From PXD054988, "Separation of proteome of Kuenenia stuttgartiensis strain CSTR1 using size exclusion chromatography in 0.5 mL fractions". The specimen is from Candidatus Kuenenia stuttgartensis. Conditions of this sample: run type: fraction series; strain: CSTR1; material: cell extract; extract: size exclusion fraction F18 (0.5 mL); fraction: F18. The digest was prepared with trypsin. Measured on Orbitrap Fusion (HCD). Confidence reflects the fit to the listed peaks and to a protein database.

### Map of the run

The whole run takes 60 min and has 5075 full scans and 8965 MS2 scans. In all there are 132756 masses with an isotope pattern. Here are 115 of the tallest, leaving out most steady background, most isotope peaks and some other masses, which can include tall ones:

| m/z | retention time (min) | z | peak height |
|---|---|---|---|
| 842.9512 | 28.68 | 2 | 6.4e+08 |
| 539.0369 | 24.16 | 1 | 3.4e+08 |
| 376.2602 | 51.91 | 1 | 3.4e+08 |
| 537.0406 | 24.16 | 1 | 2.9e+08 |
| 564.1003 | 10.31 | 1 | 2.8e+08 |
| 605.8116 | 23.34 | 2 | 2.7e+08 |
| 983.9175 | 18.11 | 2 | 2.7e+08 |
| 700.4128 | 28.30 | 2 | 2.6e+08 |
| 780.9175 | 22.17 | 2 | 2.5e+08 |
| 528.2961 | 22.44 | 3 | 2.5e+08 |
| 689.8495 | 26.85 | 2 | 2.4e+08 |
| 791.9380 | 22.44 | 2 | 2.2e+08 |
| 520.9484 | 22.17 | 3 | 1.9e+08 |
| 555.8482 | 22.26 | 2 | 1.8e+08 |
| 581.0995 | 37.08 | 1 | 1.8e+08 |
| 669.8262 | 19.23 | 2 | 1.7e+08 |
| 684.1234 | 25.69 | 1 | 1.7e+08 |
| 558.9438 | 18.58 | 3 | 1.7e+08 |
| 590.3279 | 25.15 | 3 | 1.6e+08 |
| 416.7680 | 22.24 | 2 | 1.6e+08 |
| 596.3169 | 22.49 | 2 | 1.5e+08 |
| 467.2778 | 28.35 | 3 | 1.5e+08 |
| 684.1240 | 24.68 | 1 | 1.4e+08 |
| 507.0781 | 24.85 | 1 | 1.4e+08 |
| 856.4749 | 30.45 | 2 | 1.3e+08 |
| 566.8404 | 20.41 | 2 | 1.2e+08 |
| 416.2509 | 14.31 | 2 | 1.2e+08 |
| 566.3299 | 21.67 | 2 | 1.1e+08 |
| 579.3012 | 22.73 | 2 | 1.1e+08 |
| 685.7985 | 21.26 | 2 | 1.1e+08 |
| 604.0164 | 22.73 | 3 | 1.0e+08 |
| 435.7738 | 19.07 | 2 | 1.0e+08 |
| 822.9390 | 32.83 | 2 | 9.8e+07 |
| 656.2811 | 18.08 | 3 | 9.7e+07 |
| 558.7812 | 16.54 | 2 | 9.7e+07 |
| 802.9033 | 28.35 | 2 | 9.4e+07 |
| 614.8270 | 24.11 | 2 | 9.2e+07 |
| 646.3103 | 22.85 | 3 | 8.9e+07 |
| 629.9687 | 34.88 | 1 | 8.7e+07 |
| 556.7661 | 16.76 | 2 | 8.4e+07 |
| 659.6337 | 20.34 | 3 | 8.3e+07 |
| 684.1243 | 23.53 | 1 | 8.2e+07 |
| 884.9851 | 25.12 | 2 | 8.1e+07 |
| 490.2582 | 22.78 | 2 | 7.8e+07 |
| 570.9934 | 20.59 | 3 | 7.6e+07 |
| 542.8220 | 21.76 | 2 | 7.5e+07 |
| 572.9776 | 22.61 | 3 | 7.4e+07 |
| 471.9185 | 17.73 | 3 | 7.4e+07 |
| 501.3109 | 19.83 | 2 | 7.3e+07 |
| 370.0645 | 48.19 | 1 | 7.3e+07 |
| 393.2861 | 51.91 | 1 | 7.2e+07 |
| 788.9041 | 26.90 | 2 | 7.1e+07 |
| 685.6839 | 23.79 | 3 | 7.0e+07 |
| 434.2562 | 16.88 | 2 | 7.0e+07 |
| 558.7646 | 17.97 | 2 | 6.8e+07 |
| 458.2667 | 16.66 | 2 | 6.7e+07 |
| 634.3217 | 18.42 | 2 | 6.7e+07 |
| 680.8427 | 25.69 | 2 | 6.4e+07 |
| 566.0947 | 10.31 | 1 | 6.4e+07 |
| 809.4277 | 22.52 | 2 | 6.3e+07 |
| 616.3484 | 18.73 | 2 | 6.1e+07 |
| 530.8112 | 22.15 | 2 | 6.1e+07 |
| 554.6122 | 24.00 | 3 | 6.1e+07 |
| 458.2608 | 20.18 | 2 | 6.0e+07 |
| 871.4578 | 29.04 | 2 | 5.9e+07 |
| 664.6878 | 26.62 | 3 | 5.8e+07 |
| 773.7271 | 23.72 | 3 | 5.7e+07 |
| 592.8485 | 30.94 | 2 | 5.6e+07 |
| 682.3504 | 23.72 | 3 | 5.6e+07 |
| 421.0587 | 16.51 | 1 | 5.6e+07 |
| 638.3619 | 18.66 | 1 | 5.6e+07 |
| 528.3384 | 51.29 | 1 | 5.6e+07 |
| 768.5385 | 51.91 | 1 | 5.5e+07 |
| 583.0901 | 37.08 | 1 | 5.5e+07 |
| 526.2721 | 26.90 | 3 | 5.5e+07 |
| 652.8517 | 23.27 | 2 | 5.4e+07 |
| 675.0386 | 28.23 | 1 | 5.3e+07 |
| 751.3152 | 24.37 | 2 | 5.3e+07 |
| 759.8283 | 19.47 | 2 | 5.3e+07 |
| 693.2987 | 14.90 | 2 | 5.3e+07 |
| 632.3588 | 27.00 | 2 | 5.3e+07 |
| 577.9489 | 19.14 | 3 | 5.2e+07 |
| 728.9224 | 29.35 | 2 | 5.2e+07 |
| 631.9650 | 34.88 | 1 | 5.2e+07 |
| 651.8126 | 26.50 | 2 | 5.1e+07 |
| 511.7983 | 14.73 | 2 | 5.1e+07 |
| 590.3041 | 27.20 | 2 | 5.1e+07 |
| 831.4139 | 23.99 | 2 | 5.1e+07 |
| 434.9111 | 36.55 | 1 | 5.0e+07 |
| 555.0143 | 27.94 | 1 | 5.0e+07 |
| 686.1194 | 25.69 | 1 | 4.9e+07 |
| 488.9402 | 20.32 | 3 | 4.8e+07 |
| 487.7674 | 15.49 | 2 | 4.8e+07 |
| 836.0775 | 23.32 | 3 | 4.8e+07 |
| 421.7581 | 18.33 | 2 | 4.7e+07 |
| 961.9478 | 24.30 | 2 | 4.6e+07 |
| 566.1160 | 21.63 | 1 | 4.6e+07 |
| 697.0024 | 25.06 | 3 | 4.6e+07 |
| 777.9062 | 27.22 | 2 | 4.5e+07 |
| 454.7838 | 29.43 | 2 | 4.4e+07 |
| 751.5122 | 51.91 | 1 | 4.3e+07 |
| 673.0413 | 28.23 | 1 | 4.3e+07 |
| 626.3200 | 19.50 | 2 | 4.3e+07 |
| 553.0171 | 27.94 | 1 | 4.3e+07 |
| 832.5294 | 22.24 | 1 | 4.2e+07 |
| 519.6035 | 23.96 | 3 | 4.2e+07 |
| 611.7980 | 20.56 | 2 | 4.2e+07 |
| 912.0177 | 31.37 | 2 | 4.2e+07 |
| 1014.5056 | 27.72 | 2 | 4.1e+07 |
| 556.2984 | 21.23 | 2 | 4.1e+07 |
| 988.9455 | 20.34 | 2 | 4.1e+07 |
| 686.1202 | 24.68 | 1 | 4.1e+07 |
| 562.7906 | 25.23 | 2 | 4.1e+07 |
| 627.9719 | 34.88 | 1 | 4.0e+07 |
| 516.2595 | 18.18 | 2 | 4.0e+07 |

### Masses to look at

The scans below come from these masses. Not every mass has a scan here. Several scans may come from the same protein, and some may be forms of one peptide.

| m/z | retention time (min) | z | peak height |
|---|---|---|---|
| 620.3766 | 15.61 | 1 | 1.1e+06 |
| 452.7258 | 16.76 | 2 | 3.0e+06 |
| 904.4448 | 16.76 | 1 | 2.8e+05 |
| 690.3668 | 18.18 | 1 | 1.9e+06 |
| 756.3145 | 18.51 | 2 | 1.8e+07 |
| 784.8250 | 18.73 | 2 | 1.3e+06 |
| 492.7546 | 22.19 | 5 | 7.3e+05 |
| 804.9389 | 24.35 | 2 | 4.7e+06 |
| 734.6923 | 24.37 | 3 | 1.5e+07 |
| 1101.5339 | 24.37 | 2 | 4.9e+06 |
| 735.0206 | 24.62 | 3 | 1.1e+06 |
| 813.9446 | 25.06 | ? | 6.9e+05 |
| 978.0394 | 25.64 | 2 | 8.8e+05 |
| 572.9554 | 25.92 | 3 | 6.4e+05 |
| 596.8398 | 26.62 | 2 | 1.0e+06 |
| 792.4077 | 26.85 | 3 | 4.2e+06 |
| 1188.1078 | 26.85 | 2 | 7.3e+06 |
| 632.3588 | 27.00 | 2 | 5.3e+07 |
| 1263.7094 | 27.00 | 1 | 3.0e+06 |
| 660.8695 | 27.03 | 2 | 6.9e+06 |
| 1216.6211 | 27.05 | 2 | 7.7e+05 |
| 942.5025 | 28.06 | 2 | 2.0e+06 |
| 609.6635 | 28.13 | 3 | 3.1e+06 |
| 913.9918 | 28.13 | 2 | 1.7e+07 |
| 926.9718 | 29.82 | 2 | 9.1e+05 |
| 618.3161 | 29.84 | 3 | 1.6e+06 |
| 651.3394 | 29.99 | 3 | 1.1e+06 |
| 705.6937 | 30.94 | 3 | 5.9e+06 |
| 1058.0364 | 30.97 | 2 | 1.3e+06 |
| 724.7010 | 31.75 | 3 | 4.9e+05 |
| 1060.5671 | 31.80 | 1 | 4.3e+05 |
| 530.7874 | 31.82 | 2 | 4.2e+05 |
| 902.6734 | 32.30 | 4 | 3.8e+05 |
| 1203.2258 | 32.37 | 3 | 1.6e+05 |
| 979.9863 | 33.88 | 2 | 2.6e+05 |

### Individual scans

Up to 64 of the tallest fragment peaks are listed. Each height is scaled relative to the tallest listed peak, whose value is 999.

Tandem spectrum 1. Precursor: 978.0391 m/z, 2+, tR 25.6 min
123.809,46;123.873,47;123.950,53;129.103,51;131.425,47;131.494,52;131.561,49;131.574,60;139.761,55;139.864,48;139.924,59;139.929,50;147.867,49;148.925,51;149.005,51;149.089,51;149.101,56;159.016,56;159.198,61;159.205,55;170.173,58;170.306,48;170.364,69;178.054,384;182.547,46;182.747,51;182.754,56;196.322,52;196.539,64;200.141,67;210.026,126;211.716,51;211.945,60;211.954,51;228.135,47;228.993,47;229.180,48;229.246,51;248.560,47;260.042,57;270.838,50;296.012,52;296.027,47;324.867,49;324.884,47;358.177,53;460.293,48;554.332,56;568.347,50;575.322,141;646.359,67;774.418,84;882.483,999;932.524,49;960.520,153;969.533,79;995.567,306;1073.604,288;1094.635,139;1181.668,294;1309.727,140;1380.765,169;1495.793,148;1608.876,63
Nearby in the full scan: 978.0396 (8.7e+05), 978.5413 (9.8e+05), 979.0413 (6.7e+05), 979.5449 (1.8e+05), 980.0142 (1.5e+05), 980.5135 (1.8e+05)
Peptide: KAFLDAQSVIPGGVNSPVR 0.99
Peak labels: b2 200.141 | b4 460.293 | b5 575.322 | b6 646.359 | b7 774.418 | y9 882.483 | a9 932.524 | b9 960.520 | p-NH3^2 969.533 | y10 995.567 | b10 1073.604 | y11 1094.635 | y12 1181.668 | y13 1309.727 | y14 1380.765 | y15 1495.793 | y16 1608.876

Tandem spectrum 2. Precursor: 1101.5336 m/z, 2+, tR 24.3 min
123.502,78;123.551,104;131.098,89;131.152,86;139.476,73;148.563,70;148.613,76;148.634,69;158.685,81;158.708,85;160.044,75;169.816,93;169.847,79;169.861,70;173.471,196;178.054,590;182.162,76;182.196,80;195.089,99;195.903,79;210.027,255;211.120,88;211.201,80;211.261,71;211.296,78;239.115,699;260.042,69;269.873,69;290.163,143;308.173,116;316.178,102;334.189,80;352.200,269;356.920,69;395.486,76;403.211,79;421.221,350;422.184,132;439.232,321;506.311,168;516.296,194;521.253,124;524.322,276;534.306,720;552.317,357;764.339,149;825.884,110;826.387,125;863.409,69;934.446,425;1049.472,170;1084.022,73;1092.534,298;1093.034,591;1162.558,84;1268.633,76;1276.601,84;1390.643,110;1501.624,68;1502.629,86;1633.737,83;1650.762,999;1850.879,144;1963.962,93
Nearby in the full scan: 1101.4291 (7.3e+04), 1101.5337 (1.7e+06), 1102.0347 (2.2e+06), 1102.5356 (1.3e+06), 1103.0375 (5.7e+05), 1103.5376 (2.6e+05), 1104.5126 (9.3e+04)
Peptide: HTISLPYNNIDAVNEVC[Carbamidomethyl]SR 0.99
Peak labels: a2 211.120 | b2 239.115 | b3-H2O 334.189 | b3 352.200 | b4-H2O 421.221 | y3 422.184 | b4 439.232 | y4 521.253 | a5 524.322 | b5-H2O 534.306 | b5 552.317 | y6 764.339 | y14^2 825.884 | y14^2+i 826.387 | y7 863.409 | y8 934.446 | y9 1049.472 | p-H2O^2 1092.534 | p-NH3^2 1093.034 | y10 1162.558 | b11 1268.633 | y11 1276.601 | y12 1390.643 | y14-NH3 1633.737 | y14 1650.762 | y16 1850.879 | y17 1963.962

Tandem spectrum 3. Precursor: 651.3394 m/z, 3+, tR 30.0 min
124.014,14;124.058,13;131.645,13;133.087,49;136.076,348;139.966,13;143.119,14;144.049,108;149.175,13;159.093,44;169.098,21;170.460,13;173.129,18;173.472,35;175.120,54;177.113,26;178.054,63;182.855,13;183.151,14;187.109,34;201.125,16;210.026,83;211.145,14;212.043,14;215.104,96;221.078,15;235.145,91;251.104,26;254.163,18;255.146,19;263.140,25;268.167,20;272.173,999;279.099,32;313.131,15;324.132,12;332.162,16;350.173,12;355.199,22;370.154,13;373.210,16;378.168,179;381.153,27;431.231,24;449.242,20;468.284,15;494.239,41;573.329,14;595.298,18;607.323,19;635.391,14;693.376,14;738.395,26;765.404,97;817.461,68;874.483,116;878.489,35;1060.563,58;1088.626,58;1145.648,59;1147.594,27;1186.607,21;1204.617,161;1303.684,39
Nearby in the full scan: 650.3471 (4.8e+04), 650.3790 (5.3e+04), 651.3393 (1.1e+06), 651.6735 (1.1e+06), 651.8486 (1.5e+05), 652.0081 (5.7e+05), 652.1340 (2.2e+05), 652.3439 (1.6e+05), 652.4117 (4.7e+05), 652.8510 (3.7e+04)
Peptide: VDYVGSWGPLILGHADPR 0.99
Peak labels: immonium Y 136.076 | immonium W 159.093 | y1 175.120 | internal PL-CO 183.151 | a2 187.109 | internal PL 211.145 | b2 215.104 | internal YV-CO 235.145 | internal DY-CO 251.104 | y2-H2O 254.163 | y2-NH3 255.146 | internal YV 263.140 | internal GPL 268.167 | y2 272.173 | internal DY 279.099 | internal HAD 324.132 | a3 350.173 | b3 378.168 | internal GHAD 381.153 | y8-NH3^2 431.231 | y11^2 573.329 | y5 595.298 | y14^2 738.395 | y7 765.404 | y8 878.489 | y10 1088.626 | y11 1145.648

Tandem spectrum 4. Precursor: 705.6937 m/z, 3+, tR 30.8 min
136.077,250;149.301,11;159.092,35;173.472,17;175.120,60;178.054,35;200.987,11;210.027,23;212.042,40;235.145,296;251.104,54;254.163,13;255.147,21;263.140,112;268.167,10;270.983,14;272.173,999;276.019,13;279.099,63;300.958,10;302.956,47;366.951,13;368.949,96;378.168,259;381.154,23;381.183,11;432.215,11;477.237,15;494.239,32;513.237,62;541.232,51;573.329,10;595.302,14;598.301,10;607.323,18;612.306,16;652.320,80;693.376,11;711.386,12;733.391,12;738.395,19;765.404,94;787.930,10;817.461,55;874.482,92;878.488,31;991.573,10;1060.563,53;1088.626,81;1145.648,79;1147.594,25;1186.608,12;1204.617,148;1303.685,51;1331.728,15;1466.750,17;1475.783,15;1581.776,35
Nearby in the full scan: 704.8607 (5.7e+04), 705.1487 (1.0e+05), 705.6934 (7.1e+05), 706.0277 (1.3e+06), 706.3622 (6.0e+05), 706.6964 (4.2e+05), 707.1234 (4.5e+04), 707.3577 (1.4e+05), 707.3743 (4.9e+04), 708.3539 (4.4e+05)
Against scan 3, the neutral mass is about 163.06 Da heavier. Recurring here: that scan's y2, y5, y7, y8, y10, y11, y11^2 and y14^2. Moved by the same mass: scan 3's b2 to 378.168 (b3 here), b3 to 541.232 (b4 here).
Peptide: YVDYVGSWGPLILGHADPR 0.99
Peak labels: immonium Y 136.077 | immonium W 159.092 | y1 175.120 | a2 235.145 | internal DY-CO 251.104 | y2-H2O 254.163 | y2-NH3 255.147 | b2 263.140 | internal GPL 268.167 | y2 272.173 | internal DY 279.099 | b3 378.168 | internal GHAD 381.154 | internal VDYV 477.237 | a4 513.237 | b4 541.232 | y11^2 573.329 | y5 595.302 | y6 652.320 | y14^2 738.395 | y7 765.404 | y15^2 787.930 | y8 878.488 | y9 991.573 | y10 1088.626 | y11 1145.648 | y12 1331.728 | y14 1475.783

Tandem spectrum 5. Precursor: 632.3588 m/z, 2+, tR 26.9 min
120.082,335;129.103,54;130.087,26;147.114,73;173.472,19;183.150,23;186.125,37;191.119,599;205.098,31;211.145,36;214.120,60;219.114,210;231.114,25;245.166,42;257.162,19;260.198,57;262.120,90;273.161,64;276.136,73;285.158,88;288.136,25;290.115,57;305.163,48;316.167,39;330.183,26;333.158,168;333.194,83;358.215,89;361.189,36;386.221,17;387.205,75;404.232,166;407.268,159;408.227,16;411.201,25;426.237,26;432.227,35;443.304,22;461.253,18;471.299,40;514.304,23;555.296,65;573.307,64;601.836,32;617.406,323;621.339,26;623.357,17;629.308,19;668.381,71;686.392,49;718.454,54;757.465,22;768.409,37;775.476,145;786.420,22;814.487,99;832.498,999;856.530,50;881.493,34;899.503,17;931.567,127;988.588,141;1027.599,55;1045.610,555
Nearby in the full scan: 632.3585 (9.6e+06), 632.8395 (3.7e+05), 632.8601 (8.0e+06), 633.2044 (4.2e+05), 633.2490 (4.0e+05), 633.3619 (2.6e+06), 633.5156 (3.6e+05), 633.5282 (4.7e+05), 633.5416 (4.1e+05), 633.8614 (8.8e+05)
Peptide: AFGGVGGTPIFIK 0.99
Peak labels: immonium F 120.082 | y1-H2O 129.103 | y1-NH3 130.087 | y1 147.114 | internal PI-CO 183.150 | a2 191.119 | internal FG 205.098 | internal PI 211.145 | internal GGV 214.120 | b2 219.114 | y2 260.198 | internal FGG 262.120 | b3 276.136 | a4 305.163 | b4 333.158 | internal PIF 358.215 | internal FGGV 361.189 | a5 404.232 | y3 407.268 | b5 432.227 | internal PIFI 471.299 | y11-H2O^2 514.304 | y5 617.406 | p-H2O^2 623.357 | b8-H2O 629.308 | y6 718.454 | y7-H2O 757.465 | y7 775.476 | y8-H2O 814.487 | y8 832.498 | y9 931.567 | y10 988.588 | y11-H2O 1027.599 | y11 1045.610

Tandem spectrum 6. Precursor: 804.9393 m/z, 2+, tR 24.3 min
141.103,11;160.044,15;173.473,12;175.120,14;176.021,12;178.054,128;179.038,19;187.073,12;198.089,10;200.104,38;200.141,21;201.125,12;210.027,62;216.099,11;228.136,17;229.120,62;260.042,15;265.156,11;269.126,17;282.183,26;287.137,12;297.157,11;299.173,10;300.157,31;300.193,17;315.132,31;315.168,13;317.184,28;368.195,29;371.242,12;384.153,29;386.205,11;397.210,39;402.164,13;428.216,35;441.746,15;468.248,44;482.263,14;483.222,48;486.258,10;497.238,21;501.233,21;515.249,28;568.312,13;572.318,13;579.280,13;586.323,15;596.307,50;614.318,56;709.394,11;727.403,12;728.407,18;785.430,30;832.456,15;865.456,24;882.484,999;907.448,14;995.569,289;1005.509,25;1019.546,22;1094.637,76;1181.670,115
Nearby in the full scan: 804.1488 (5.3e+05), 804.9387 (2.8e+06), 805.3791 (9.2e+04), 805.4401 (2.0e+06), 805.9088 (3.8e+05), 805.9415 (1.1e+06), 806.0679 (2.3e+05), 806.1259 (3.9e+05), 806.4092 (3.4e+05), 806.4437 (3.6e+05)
Against scan 1, the neutral mass is about 346.20 Da lighter. The peaks in common include that scan's y9, y10, y11 and y12. Shifted by that mass: that scan's b5 to 229.120 (b2 here), b6 to 300.157 (b3 here), b7 to 428.216 (b4 here), b9 to 614.318 (b6 here), b10 to 727.403 (b7 here).
Peptide: LDAQSVIPGGVNSPVR 0.99
Peak labels: y1 175.120 | internal DA 187.073 | internal QS-H2O 198.089 | internal AQ 200.104 | a2 201.125 | internal QS 216.099 | b2 229.120 | internal AQS-H2O 269.126 | internal SVI-H2O 282.183 | internal AQS 287.137 | internal QSV-H2O 297.157 | b3 300.157 | internal SVI 300.193 | internal DAQ 315.132 | internal QSV 315.168 | y3 371.242 | internal AQSV 386.205 | internal DAQS 402.164 | b4 428.216 | y9^2 441.746 | b5-H2O 497.238 | b5 515.249 | y5 572.318 | a6 586.323 | b6-H2O 596.307 | b6 614.318 | b7-H2O 709.394 | b7 727.403 | y7 728.407 | y8 785.430 | y9-NH3 865.456 | y9 882.484 | y10 995.569 | y11 1094.637 | y12 1181.670

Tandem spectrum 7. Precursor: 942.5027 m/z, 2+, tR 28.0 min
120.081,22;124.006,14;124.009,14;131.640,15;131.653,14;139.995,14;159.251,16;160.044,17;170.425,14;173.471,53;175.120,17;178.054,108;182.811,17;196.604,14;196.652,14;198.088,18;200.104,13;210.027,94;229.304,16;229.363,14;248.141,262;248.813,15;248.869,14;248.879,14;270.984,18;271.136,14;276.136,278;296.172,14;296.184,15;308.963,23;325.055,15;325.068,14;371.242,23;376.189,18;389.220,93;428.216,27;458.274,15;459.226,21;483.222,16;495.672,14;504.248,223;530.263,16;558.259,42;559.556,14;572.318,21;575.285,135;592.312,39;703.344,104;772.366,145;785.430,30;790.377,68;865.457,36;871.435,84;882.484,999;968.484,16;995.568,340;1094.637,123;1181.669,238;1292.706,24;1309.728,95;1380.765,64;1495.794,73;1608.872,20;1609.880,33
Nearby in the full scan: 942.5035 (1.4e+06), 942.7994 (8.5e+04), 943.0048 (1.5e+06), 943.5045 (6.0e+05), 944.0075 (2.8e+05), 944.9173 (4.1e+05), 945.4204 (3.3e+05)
Against scan 1, this peptide measures about 71.07 Da lighter. Shared peaks include that scan's y9, y10, y11, y12, y13, y14, y15 and y16. Shifted by that mass: that scan's b4 to 389.220 (b3 here), b5 to 504.248 (b4 here), b6 to 575.285 (b5 here), b7 to 703.344 (b6 here).
Peptide: [Carbamidomethyl]-AFLDAQSVIPGGVNSPVR 0.70
Peak labels: immonium F 120.081 | y1 175.120 | internal AQ 200.104 | a2 248.141 | b2 276.136 | y3 371.242 | internal FLD 376.189 | b3 389.220 | internal LDAQ 428.216 | y4 458.274 | b4 504.248 | y5 572.318 | b5 575.285 | b6 703.344 | b7-H2O 772.366 | y8 785.430 | b7 790.377 | y9-NH3 865.457 | b8-H2O 871.435 | y9 882.484 | y10 995.568 | y11 1094.637 | y12 1181.669 | y13-NH3 1292.706 | y13 1309.728 | y14 1380.765 | y15 1495.794 | y16 1608.872 | y16+i 1609.880

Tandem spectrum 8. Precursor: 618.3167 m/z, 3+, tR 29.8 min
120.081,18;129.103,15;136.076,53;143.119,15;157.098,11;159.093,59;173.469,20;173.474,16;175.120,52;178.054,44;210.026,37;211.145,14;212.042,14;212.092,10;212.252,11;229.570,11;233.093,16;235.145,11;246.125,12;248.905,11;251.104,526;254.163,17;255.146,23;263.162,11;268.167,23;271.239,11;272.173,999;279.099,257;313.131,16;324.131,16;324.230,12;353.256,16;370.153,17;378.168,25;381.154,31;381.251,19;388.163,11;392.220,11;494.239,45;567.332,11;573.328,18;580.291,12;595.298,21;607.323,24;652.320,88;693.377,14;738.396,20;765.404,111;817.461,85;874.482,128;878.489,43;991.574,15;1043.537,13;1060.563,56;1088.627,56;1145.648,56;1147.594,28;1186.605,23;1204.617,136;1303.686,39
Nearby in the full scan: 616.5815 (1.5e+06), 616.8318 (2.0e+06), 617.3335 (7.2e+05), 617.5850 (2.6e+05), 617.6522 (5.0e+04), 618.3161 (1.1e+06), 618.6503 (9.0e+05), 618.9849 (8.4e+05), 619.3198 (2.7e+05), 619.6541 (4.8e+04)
Relative to scan 3, this peptide measures about 99.07 Da lighter. The peaks in common include scan 3's y2, y5, y7, y8, y10, y11, y11^2 and y14^2. Moved by the same mass: that scan's b3 to 279.099 (b2 here).
Peptide: DYVGSWGPLILGHADPR 0.99
Peak labels: internal VG-CO 129.103 | immonium Y 136.076 | internal VG 157.098 | immonium W 159.093 | y1 175.120 | internal PL 211.145 | a2 251.104 | y2-H2O 254.163 | y2-NH3 255.146 | internal GPL 268.167 | y2 272.173 | b2 279.099 | internal HAD 324.131 | internal PLI 324.230 | b3 378.168 | internal GHAD 381.154 | internal GPLI 381.251 | internal GSWG 388.163 | y11^2 573.328 | y5 595.298 | y6 652.320 | y14^2 738.396 | y7 765.404 | y8 878.489 | y9 991.574 | y10 1088.627 | y11 1145.648

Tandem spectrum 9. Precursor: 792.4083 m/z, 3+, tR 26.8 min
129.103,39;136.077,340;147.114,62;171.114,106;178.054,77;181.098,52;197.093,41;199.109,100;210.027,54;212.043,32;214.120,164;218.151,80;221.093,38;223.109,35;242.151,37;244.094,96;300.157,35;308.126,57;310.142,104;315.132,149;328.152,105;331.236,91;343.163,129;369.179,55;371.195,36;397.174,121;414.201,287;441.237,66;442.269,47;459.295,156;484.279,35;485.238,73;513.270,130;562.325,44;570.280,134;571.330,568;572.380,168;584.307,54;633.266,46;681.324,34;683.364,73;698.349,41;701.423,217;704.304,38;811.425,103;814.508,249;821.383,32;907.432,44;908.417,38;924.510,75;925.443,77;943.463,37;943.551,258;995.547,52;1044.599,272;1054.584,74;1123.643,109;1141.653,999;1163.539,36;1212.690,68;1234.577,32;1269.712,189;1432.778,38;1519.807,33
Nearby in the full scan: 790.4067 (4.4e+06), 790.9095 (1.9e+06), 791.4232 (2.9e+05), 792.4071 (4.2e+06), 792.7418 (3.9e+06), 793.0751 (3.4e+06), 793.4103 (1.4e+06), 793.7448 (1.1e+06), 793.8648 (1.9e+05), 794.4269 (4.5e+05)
Peptide: VNEAVANGTSYGAPTELEIQLAK 0.99
Peak labels: y1-H2O 129.103 | immonium Y 136.077 | y1 147.114 | internal AV 171.114 | internal PT-H2O 181.098 | b2-NH3 197.093 | internal PT 199.109 | b2 214.120 | y2 218.151 | internal YG 221.093 | internal IQ 242.151 | internal NE 244.094 | internal EAV 300.157 | internal SYG 308.126 | internal PTE-H2O 310.142 | internal NEA 315.132 | internal PTE 328.152 | y3 331.236 | b3 343.163 | internal EIQ 371.195 | b4-NH3 397.174 | b4 414.201 | internal PTEL 441.237 | y4-NH3 442.269 | y4 459.295 | internal LEIQ 484.279 | b5 513.270 | y10-H2O^2 562.325 | internal PTELE 570.280 | y10^2 571.330 | y5 572.380 | b6 584.307 | b7-NH3 681.324 | internal PTELEI 683.364 | b7 698.349 | y6 701.423 | y7 814.508 | b10-H2O 925.443 | y8 943.551 | y9 1044.599 | y10-H2O 1123.643 | y10 1141.653 | b12 1163.539 | y11 1212.690 | b13 1234.577 | y12 1269.712 | y13 1432.778 | y14 1519.807

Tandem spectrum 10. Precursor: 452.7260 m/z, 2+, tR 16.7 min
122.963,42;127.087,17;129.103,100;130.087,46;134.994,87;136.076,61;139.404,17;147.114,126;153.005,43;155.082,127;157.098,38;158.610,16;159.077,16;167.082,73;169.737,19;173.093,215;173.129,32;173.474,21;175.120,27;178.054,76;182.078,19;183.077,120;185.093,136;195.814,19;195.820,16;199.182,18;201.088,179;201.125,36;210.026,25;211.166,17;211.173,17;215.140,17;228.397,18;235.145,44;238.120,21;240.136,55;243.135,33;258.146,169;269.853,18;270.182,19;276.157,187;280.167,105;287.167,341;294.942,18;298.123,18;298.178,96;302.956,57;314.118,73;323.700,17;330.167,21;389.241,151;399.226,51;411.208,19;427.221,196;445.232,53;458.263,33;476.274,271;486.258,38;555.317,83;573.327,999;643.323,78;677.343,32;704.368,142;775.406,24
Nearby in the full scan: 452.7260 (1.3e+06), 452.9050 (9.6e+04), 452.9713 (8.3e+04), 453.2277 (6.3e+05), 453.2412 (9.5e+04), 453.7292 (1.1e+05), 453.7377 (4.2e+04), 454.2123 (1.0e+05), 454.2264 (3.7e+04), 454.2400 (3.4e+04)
Peptide: EAMPSIEK 0.99
Peak labels: y1-H2O 129.103 | y1-NH3 130.087 | y1 147.114 | internal PS-CO 157.098 | internal PS-H2O 167.082 | a2 173.093 | internal SI-CO 173.129 | b2-H2O 183.077 | internal PS 185.093 | b2 201.088 | internal SI 201.125 | internal IE-CO 215.140 | internal IE 243.135 | y2-H2O 258.146 | y2 276.157 | internal PSI-H2O 280.167 | y5^2 287.167 | internal PSI 298.178 | b3-H2O 314.118 | internal SIE 330.167 | y3 389.241 | internal PSIE 427.221 | y4-H2O 458.263 | y4 476.274 | y5-H2O 555.317 | y5 573.327 | y6 704.368 | y7 775.406

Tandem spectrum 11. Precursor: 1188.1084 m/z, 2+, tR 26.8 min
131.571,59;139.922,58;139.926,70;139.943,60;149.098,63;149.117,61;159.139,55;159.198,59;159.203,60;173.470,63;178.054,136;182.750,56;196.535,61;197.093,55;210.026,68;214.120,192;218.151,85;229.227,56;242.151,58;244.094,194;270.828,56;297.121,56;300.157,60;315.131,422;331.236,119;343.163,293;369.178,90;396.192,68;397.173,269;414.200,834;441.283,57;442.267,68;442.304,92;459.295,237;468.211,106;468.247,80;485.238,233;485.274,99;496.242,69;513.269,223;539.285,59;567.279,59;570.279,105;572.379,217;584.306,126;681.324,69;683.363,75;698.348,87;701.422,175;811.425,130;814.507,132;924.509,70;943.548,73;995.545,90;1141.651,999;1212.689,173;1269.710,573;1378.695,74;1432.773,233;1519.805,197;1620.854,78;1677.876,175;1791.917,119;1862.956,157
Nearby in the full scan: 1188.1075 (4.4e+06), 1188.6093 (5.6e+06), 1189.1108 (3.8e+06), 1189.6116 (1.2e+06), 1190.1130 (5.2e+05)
The same neutral mass as scan 9, at another charge and at about the same time. Recurring here: that scan's y6, y7, y8, y10, y11, y12, y13 and y14.
Peptide: VNEAVANGTSYGAPTELEIQLAK 0.98
Peak labels: b2-NH3 197.093 | b2 214.120 | y2 218.151 | internal IQ 242.151 | internal NE 244.094 | internal NEA-H2O 297.121 | internal EAV 300.157 | internal NEA 315.131 | y3 331.236 | b3 343.163 | b4-H2O 396.192 | b4-NH3 397.173 | b4 414.200 | y4-H2O 441.283 | y4-NH3 442.267 | y4 459.295 | a5 485.274 | b5-NH3 496.242 | b5 513.269 | b6-NH3 567.279 | internal PTELE 570.279 | y5 572.379 | b6 584.306 | b7-NH3 681.324 | internal PTELEI 683.363 | b7 698.348 | y6 701.422 | y7 814.507 | y8 943.548 | y10 1141.651 | y11 1212.689 | y12 1269.710 | y13 1432.773 | y14 1519.805 | y15 1620.854 | y16 1677.876 | y17 1791.917 | y18 1862.956

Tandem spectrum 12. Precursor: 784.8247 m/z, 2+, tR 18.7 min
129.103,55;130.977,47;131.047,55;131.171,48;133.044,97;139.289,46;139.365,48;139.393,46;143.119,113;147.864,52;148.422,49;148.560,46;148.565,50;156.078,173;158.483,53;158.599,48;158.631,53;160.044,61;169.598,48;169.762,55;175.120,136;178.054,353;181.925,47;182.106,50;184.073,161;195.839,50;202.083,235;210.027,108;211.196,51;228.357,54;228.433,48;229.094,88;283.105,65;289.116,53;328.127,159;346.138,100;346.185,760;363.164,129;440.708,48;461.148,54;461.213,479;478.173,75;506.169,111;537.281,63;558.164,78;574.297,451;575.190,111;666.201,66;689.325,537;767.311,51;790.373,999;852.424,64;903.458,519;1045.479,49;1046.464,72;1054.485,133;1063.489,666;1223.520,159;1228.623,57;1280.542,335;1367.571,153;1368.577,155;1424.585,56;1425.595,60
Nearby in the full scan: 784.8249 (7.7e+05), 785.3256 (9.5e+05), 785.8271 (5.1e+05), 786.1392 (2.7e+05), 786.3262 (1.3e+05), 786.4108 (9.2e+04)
Peptide: [Carbamidomethyl]-SGSGC[Carbamidomethyl]C[Carbamidomethyl]LTDIDGNR 0.85
Peak labels: immonium C(cam) 133.044 | y1 175.120 | b2-H2O 184.073 | b2 202.083 | b3 289.116 | b4-H2O 328.127 | b4 346.138 | y3 346.185 | y4 461.213 | a5 478.173 | b5 506.169 | y5 574.297 | b6 666.201 | y6 689.325 | y7 790.373 | y8 903.458 | y9-H2O 1045.479 | y9-NH3 1046.464 | y9 1063.489 | y10 1223.520 | y11 1280.542 | y12 1367.571 | y12+i 1368.577 | y13 1424.585 | y13+i 1425.595

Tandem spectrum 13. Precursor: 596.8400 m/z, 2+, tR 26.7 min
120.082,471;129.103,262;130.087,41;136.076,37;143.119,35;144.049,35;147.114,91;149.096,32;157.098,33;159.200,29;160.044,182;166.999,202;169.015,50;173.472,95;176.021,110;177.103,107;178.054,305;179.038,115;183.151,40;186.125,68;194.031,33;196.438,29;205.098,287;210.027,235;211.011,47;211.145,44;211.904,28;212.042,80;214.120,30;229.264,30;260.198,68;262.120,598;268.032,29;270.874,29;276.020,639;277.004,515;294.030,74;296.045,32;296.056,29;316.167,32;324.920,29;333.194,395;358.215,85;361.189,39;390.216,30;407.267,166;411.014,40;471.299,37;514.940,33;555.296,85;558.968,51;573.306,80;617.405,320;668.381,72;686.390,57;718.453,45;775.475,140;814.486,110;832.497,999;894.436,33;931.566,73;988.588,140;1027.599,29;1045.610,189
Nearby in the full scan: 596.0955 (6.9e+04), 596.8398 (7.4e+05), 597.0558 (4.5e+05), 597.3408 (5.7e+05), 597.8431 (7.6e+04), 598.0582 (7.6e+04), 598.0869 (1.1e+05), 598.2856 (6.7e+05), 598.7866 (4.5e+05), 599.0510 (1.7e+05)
Relative to scan 5, this peptide measures about 71.04 Da lighter. Recurring here: scan 5's y3, y5, y6, y7, y8, y9, y10 and y11. Shifted by that mass: that scan's b3 to 205.098 (b2 here), b4 to 262.120 (b3 here), b5 to 361.189 (b4 here).
Peptide: FGGVGGTPIFIK 0.99
Peak labels: immonium F 120.082 | y1-H2O 129.103 | y1-NH3 130.087 | y1 147.114 | internal GV 157.098 | a2 177.103 | internal PI-CO 183.151 | b2 205.098 | internal PI 211.145 | internal GGV 214.120 | y2 260.198 | b3 262.120 | a4 333.194 | internal PIF 358.215 | b4 361.189 | y3 407.267 | internal PIFI 471.299 | y5 617.405 | y6 718.453 | y7 775.475 | y8-H2O 814.486 | y8 832.497 | y9 931.566 | y10 988.588 | y11-H2O 1027.599 | y11 1045.610

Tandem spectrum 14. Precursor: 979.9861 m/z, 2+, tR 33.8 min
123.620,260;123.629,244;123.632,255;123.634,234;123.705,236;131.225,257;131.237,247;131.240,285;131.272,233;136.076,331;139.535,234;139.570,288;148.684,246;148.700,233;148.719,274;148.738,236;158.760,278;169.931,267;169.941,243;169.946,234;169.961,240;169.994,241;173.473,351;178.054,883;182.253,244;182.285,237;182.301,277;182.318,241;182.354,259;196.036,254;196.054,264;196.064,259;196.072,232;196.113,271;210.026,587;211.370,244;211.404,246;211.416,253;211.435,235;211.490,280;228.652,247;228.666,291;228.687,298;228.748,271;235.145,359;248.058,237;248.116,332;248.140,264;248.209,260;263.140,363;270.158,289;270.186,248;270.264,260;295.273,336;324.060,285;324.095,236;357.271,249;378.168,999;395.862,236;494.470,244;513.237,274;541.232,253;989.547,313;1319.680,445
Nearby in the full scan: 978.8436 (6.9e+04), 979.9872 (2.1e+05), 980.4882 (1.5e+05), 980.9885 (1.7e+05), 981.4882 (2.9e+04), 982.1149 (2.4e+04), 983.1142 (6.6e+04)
Relative to scan 4, the neutral mass is about 156.10 Da lighter. Recurring here: that scan's b2, b3 and b4. Shifted by that mass: scan 4's y11 to 989.547 (y10 here), y14 to 1319.680 (y13 here).
Peptide: YVDYVGSWGPLILGHADP 0.70
Peak labels: immonium Y 136.076 | a2 235.145 | b2 263.140 | b3 378.168 | a4 513.237 | b4 541.232 | y10 989.547 | y13 1319.680

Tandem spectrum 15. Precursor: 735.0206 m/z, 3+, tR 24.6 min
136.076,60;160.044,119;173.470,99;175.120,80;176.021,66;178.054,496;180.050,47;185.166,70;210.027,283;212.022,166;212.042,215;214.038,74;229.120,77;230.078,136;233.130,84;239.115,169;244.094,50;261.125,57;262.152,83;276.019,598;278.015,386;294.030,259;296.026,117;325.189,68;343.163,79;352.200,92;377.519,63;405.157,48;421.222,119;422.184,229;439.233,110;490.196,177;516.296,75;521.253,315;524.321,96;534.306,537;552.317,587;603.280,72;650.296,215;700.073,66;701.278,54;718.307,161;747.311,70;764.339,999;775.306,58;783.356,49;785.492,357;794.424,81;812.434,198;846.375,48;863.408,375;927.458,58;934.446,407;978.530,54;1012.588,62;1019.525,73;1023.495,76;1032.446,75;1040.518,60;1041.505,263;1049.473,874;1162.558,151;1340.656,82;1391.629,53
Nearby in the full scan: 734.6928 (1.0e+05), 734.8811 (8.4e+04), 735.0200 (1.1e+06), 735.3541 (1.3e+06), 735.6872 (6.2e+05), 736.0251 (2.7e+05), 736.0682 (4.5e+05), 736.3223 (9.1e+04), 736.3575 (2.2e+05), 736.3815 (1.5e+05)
Relative to scan 2, the neutral mass is about 0.99 Da heavier. Shared peaks include scan 2's b5, y3, y4, y6, y7, y8, y9 and y10. Moved by the same mass: that scan's y12 to 1391.629.
Peptide: HTISLPYN[Deamidated]NIDAVNEVC[Carbamidomethyl]SR 0.85; else HTISLPYNN[Deamidated]IDAVNEVC[Carbamidomethyl]SR 0.10
The doubt is over which residue is modified.
Peak labels under the best match: immonium Y 136.076 | y1 175.120 | internal ID 229.120 | internal N[Deamidated]N 230.078 | internal PY-CO 233.130 | b2 239.115 | internal NE 244.094 | internal PY 261.125 | y2 262.152 | b6^2 325.189 | internal N[Deamidated]NI 343.163 | b3 352.200 | y3-NH3 405.157 | b4-H2O 421.222 | y3 422.184 | b4 439.233 | internal PYN[Deamidated]N 490.196 | y4 521.253 | a5 524.321 | b5-H2O 534.306 | b5 552.317 | internal PYN[Deamidated]NI 603.280 | y5 650.296 | internal PYN[Deamidated]NID 718.307 | y6-NH3 747.311 | y6 764.339 | b7-H2O 794.424 | b7 812.434 | y7-NH3 846.375 | y7 863.408 | b8 927.458 | y8 934.446 | b9-H2O 1023.495 | y9-NH3 1032.446 | b9 1041.505 | y9 1049.473 | y10 1162.558 | b12 1340.656 | y12 1391.629

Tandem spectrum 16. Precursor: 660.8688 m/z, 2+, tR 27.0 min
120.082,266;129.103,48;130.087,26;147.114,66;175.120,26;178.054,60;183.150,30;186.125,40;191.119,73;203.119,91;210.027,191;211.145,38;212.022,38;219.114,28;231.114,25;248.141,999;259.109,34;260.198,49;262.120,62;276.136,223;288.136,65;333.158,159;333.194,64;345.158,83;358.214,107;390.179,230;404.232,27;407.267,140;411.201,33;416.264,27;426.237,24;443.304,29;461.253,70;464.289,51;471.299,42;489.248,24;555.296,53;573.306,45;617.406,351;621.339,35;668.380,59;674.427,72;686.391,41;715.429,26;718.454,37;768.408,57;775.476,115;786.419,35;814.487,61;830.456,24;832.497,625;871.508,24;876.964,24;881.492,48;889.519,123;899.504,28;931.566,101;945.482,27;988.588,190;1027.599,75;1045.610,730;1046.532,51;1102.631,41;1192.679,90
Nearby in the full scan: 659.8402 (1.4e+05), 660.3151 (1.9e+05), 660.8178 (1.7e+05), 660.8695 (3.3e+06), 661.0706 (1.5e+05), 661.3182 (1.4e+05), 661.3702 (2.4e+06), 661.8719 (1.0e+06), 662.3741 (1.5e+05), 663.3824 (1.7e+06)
Relative to scan 5, the neutral mass is about 57.02 Da heavier. The peaks in common include that scan's y3, y5, y6, y7, y8, y9, y10 and y11. Shifted by that mass: that scan's b2 to 276.136, b3 to 333.158, b4 to 390.179, b5 to 489.248.
Peptide: [Carbamidomethyl]-AFGGVGGTPIFIK 0.80
Peak labels: immonium F 120.082 | y1-H2O 129.103 | y1-NH3 130.087 | y1 147.114 | internal PI-CO 183.150 | internal PI 211.145 | a2 248.141 | y2 260.198 | internal FGG 262.120 | b2 276.136 | b3 333.158 | internal PIF 358.214 | b4 390.179 | y3 407.267 | a5 461.253 | internal PIFI 471.299 | b5 489.248 | y5 617.406 | y6 718.454 | y7 775.476 | y8-H2O 814.487 | y8 832.497 | y9 931.566 | y10 988.588 | y11-H2O 1027.599 | y11 1045.610 | y12 1192.679

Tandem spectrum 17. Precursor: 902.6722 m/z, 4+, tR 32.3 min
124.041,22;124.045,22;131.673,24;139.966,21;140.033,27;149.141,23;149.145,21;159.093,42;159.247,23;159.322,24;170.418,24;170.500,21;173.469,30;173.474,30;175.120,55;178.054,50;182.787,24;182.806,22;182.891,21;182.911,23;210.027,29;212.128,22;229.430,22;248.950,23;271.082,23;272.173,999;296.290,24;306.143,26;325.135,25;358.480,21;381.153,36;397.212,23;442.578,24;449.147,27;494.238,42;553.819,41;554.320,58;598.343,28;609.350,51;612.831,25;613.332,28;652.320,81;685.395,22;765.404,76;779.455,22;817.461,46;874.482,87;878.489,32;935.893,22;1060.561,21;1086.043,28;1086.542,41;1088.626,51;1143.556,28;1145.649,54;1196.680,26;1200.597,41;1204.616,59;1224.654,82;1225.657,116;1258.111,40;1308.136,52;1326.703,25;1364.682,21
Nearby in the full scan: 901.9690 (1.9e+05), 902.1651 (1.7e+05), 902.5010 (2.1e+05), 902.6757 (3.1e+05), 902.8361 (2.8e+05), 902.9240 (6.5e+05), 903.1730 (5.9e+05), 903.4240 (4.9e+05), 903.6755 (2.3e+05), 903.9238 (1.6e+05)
Compared with scan 4, this peptide measures about 1492.60 Da heavier. Recurring here: that scan's y1, y2, y6, y7, y8, y10 and y11.
Peptide: SGSGC[Carbamidomethyl]C[Carbamidomethyl]LTDIDGNRYVDYVGSWGPLILGHADPR 0.90
Peak labels: immonium W 159.093 | y1 175.120 | y2 272.173 | internal GHAD 381.153 | b5 449.147 | y6 652.320 | y7 765.404 | y8 878.489 | b17^2 935.893 | y10 1088.626 | y11 1145.649

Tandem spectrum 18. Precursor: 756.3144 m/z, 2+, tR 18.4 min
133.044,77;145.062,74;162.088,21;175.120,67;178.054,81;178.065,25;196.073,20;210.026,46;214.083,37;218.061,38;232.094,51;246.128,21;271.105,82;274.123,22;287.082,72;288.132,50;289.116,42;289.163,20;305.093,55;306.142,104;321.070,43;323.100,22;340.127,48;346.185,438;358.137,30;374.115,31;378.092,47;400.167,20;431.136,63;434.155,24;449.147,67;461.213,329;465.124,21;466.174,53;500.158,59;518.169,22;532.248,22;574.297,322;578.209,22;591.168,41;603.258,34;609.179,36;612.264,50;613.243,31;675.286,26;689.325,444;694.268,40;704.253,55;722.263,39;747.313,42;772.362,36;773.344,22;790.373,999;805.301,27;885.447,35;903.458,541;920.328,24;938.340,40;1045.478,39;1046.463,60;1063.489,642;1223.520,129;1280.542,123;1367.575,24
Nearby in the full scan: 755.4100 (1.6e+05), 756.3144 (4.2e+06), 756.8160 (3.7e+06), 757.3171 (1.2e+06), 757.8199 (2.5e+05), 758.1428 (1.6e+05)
Relative to scan 12, the neutral mass is about 57.02 Da lighter. Recurring here: scan 12's y5, y6, y7, y8, y9, y10, y11 and y12. Moved by the same mass: that scan's b2 to 145.062, b3 to 232.094, b4 to 289.116, b5 to 449.147, b6 to 609.179.
Peptide: SGSGC[Carbamidomethyl]C[Carbamidomethyl]LTDIDGNR 0.99
Peak labels: immonium C(cam) 133.044 | b2 145.062 | y1 175.120 | b3-H2O 214.083 | internal GC[Carbamidomethyl] 218.061 | b3 232.094 | internal C[Carbamidomethyl]L-CO 246.128 | b4-H2O 271.105 | internal C[Carbamidomethyl]L 274.123 | internal SGC[Carbamidomethyl]-H2O 287.082 | b4 289.116 | y2 289.163 | internal SGC[Carbamidomethyl] 305.093 | internal C[Carbamidomethyl]C[Carbamidomethyl] 321.070 | y3 346.185 | internal GC[Carbamidomethyl]C[Carbamidomethyl] 378.092 | b5-H2O 431.136 | internal C[Carbamidomethyl]C[Carbamidomethyl]L 434.155 | b5 449.147 | y4 461.213 | internal SGC[Carbamidomethyl]C[Carbamidomethyl] 465.124 | y9^2 532.248 | y5 574.297 | b6-H2O 591.168 | y10-H2O^2 603.258 | b6 609.179 | y10^2 612.264 | y12-H2O^2 675.286 | y6 689.325 | a7 694.268 | b7-H2O 704.253 | b7 722.263 | p-H2O^2 747.313 | y7-H2O 772.362 | y7-NH3 773.344 | y7 790.373 | b8-H2O 805.301 | y8-H2O 885.447 | y8 903.458 | b9-H2O 920.328 | b9 938.340 | y9-H2O 1045.478 | y9-NH3 1046.463 | y9 1063.489 | y10 1223.520 | y11 1280.542 | y12 1367.575

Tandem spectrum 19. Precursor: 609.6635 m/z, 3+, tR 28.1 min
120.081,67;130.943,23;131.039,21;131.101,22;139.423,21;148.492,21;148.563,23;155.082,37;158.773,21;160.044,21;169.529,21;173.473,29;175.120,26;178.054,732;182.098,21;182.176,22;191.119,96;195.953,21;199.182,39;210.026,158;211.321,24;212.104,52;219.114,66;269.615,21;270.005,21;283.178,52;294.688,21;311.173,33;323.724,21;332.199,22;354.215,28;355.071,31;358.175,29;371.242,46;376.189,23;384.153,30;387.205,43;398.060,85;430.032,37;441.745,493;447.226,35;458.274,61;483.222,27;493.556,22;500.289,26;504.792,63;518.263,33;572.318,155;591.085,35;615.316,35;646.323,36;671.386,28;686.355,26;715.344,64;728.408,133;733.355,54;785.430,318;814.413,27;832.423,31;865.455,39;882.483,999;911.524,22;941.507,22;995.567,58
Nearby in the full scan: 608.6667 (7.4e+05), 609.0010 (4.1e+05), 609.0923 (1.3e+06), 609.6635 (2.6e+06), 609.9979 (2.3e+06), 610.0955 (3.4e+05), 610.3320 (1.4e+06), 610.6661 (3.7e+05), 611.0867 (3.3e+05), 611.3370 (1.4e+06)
Relative to scan 1, the neutral mass is about 128.09 Da lighter. Shared peaks include that scan's y9 and y10. Shifted by that mass: that scan's b4 to 332.199 (b3 here), b5 to 447.226 (b4 here), b6 to 518.263 (b5 here), b7 to 646.323 (b6 here), b9 to 832.423 (b8 here).
Peptide: AFLDAQSVIPGGVNSPVR 0.99
Peak labels: immonium F 120.081 | internal PG 155.082 | y1 175.120 | a2 191.119 | internal PGG 212.104 | b2 219.114 | internal PGGV 311.173 | b3 332.199 | y3-NH3 354.215 | internal GVNS 358.175 | y3 371.242 | internal FLD 376.189 | y9^2 441.745 | b4 447.226 | y4 458.274 | b5 518.263 | y5 572.318 | b6 646.323 | y6 671.386 | b7-H2O 715.344 | y7 728.408 | b7 733.355 | y8 785.430 | b8-H2O 814.413 | b8 832.423 | y9-NH3 865.455 | y9 882.483 | y10 995.567

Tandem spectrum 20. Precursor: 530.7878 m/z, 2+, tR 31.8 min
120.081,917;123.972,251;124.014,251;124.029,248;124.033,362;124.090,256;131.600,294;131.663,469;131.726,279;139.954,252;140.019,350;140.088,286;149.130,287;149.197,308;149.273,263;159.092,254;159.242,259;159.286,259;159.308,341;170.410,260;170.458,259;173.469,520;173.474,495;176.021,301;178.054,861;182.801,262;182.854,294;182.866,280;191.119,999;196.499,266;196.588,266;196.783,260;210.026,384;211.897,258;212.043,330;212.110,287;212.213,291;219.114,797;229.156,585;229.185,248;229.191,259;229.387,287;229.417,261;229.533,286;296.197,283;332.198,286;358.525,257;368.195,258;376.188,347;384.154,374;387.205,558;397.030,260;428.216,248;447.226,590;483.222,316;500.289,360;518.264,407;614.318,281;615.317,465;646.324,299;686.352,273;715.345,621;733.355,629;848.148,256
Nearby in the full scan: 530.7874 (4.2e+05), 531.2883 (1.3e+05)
Relative to scan 19, the neutral mass is about 766.41 Da lighter. The peaks in common include that scan's b2, b3, b4, b5, b6 and b7. Shifted by that mass: that scan's y10 to 229.156 (y2 here).
Peptide: AFLDAQSVIP 0.99
Peak labels: immonium F 120.081 | a2 191.119 | b2 219.114 | y2 229.156 | b3 332.198 | internal FLD 376.188 | internal LDAQ 428.216 | b4 447.226 | b5 518.264 | b6 646.324 | b7-H2O 715.345 | b7 733.355

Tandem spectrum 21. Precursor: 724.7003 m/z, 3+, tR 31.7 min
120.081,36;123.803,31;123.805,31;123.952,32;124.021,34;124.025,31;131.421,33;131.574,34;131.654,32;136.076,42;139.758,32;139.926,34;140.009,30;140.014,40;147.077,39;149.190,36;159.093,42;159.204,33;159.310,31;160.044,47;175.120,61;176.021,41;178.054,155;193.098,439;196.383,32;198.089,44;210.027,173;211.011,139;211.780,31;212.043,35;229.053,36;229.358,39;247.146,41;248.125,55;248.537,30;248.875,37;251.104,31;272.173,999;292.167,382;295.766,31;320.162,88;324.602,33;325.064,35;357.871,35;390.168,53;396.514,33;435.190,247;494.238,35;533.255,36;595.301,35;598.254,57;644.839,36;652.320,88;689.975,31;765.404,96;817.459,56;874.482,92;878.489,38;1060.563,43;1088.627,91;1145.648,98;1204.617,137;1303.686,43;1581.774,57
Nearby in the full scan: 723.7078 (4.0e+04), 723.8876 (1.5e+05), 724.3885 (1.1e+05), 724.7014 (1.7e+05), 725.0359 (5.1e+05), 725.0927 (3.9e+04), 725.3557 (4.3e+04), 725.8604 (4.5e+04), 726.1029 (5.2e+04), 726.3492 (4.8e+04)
Compared with scan 4, the neutral mass is about 57.02 Da heavier. Recurring here: scan 4's y1, y2, y5, y6, y7, y8, y10 and y11. Moved by the same mass: that scan's b2 to 320.162, b3 to 435.190, b4 to 598.254.
Peptide: [Carbamidomethyl]-YVDYVGSWGPLILGHADPR 0.75
Peak labels: immonium Y 136.076 | immonium W 159.093 | y1 175.120 | a1 193.098 | y2 272.173 | a2 292.167 | b2 320.162 | b3 435.190 | y5 595.301 | b4 598.254 | y6 652.320 | y7 765.404 | y8 878.489 | y10 1088.627 | y11 1145.648

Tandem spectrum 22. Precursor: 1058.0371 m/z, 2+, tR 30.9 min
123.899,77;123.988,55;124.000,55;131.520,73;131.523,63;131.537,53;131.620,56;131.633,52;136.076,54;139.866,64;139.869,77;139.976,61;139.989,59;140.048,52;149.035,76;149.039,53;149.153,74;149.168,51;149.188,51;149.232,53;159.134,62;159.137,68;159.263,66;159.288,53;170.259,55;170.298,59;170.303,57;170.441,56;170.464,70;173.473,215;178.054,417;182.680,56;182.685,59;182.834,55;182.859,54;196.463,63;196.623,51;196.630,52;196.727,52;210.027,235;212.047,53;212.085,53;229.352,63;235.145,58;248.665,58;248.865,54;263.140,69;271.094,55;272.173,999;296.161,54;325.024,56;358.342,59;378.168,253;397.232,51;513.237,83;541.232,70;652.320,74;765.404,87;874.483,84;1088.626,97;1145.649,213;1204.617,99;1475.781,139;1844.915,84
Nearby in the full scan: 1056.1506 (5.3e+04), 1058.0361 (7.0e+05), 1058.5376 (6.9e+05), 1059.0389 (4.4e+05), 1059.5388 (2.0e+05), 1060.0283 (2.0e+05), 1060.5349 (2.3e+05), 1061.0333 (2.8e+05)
Same neutral mass as scan 4, in a different charge state and at about the same time. Shared peaks include that scan's b3, b4, y2, y6, y7, y10, y11 and y14.
Peptide: YVDYVGSWGPLILGHADPR 0.99
Peak labels: immonium Y 136.076 | a2 235.145 | b2 263.140 | y2 272.173 | b3 378.168 | a4 513.237 | b4 541.232 | y6 652.320 | y7 765.404 | y10 1088.626 | y11 1145.649 | y14 1475.781

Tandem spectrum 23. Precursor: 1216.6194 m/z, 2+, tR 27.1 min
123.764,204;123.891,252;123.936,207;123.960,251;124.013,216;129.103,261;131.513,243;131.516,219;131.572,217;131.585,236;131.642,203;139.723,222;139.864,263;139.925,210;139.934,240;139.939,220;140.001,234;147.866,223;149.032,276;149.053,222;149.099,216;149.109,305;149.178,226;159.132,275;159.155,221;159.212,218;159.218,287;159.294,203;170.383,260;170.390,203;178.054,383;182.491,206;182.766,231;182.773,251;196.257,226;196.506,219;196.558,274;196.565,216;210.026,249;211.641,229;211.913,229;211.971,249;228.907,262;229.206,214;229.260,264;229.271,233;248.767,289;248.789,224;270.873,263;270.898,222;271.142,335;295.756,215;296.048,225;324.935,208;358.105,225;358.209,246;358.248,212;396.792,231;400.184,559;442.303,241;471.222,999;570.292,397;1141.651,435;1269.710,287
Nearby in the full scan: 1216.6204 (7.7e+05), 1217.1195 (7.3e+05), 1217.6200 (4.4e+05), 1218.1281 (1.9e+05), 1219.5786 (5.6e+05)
Peptide: [Carbamidomethyl]-VNEAVANGTSYGAPTELEIQLAK 0.40
Peak labels: a1 129.103 | b2 271.142 | b3 400.184 | b4 471.222 | b5 570.292 | y10 1141.651 | y12 1269.710

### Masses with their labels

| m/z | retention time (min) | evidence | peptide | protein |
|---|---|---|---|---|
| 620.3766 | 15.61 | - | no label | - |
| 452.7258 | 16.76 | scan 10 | EAMPSIEK | hemL |
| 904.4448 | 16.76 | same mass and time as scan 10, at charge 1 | EAMPSIEK | hemL |
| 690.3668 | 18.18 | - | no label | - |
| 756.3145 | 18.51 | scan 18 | SGSGC[Carbamidomethyl]C[Carbamidomethyl]LTDIDGNR | hemL |
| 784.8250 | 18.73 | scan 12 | [Carbamidomethyl]-SGSGC[Carbamidomethyl]C[Carbamidomethyl]LTDIDGNR | hemL |
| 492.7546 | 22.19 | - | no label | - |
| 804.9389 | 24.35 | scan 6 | LDAQSVIPGGVNSPVR | hemL |
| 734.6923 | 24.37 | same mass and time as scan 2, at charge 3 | HTISLPYNNIDAVNEVC[Carbamidomethyl]SR | hemL |
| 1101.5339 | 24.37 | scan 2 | HTISLPYNNIDAVNEVC[Carbamidomethyl]SR | hemL |
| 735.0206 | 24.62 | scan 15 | HTISLPYN[Deamidated]NIDAVNEVC[Carbamidomethyl]SR (site uncertain) | hemL |
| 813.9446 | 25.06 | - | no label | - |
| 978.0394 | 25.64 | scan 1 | KAFLDAQSVIPGGVNSPVR | hemL |
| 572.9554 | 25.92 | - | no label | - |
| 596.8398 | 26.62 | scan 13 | FGGVGGTPIFIK | hemL |
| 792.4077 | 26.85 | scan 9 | VNEAVANGTSYGAPTELEIQLAK | hemL |
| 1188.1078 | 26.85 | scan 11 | VNEAVANGTSYGAPTELEIQLAK | hemL |
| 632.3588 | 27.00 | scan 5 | AFGGVGGTPIFIK | hemL |
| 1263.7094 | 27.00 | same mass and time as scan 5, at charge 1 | AFGGVGGTPIFIK | hemL |
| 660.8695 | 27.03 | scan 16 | [Carbamidomethyl]-AFGGVGGTPIFIK (uncertain) | hemL, if the peptide is right |
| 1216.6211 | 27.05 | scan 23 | [Carbamidomethyl]-VNEAVANGTSYGAPTELEIQLAK (only a guess) | hemL, if the peptide is right |
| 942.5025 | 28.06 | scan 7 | [Carbamidomethyl]-AFLDAQSVIPGGVNSPVR (uncertain) | hemL, if the peptide is right |
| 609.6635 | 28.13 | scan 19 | AFLDAQSVIPGGVNSPVR | hemL |
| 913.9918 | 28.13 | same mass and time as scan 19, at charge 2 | AFLDAQSVIPGGVNSPVR | hemL |
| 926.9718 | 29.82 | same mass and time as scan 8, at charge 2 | DYVGSWGPLILGHADPR | hemL |
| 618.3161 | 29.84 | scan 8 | DYVGSWGPLILGHADPR | hemL |
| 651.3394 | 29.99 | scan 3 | VDYVGSWGPLILGHADPR | hemL |
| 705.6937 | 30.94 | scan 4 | YVDYVGSWGPLILGHADPR | hemL |
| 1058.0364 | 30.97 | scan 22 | YVDYVGSWGPLILGHADPR | hemL |
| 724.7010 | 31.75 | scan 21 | [Carbamidomethyl]-YVDYVGSWGPLILGHADPR (uncertain) | hemL, if the peptide is right |
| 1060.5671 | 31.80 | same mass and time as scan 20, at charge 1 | AFLDAQSVIP | hemL |
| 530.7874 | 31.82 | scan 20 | AFLDAQSVIP | hemL |
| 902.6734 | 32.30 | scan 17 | SGSGC[Carbamidomethyl]C[Carbamidomethyl]LTDIDGNRYVDYVGSWGPLILGHADPR | hemL |
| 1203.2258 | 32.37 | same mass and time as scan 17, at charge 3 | SGSGC[Carbamidomethyl]C[Carbamidomethyl]LTDIDGNRYVDYVGSWGPLILGHADPR | hemL |
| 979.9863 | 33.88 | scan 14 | YVDYVGSWGPLILGHADP (uncertain) | hemL, if the peptide is right |

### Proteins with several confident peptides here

- Scans 1, 2, 3, 4, 5, 6, 8, 9, 10, 11, 12, 13, 15, 17, 18, 19, 20 and 22: 14 peptides of Glutamate-1-semialdehyde 2,1-aminomutase (hemL, Q1Q3G1, Kuenenia stuttgartiensis). These scans cover residues 35-99, 104-126, 130-137 and 204-222 of its 454 residues. Scans 7, 14, 16, 21 and 23 may belong here too.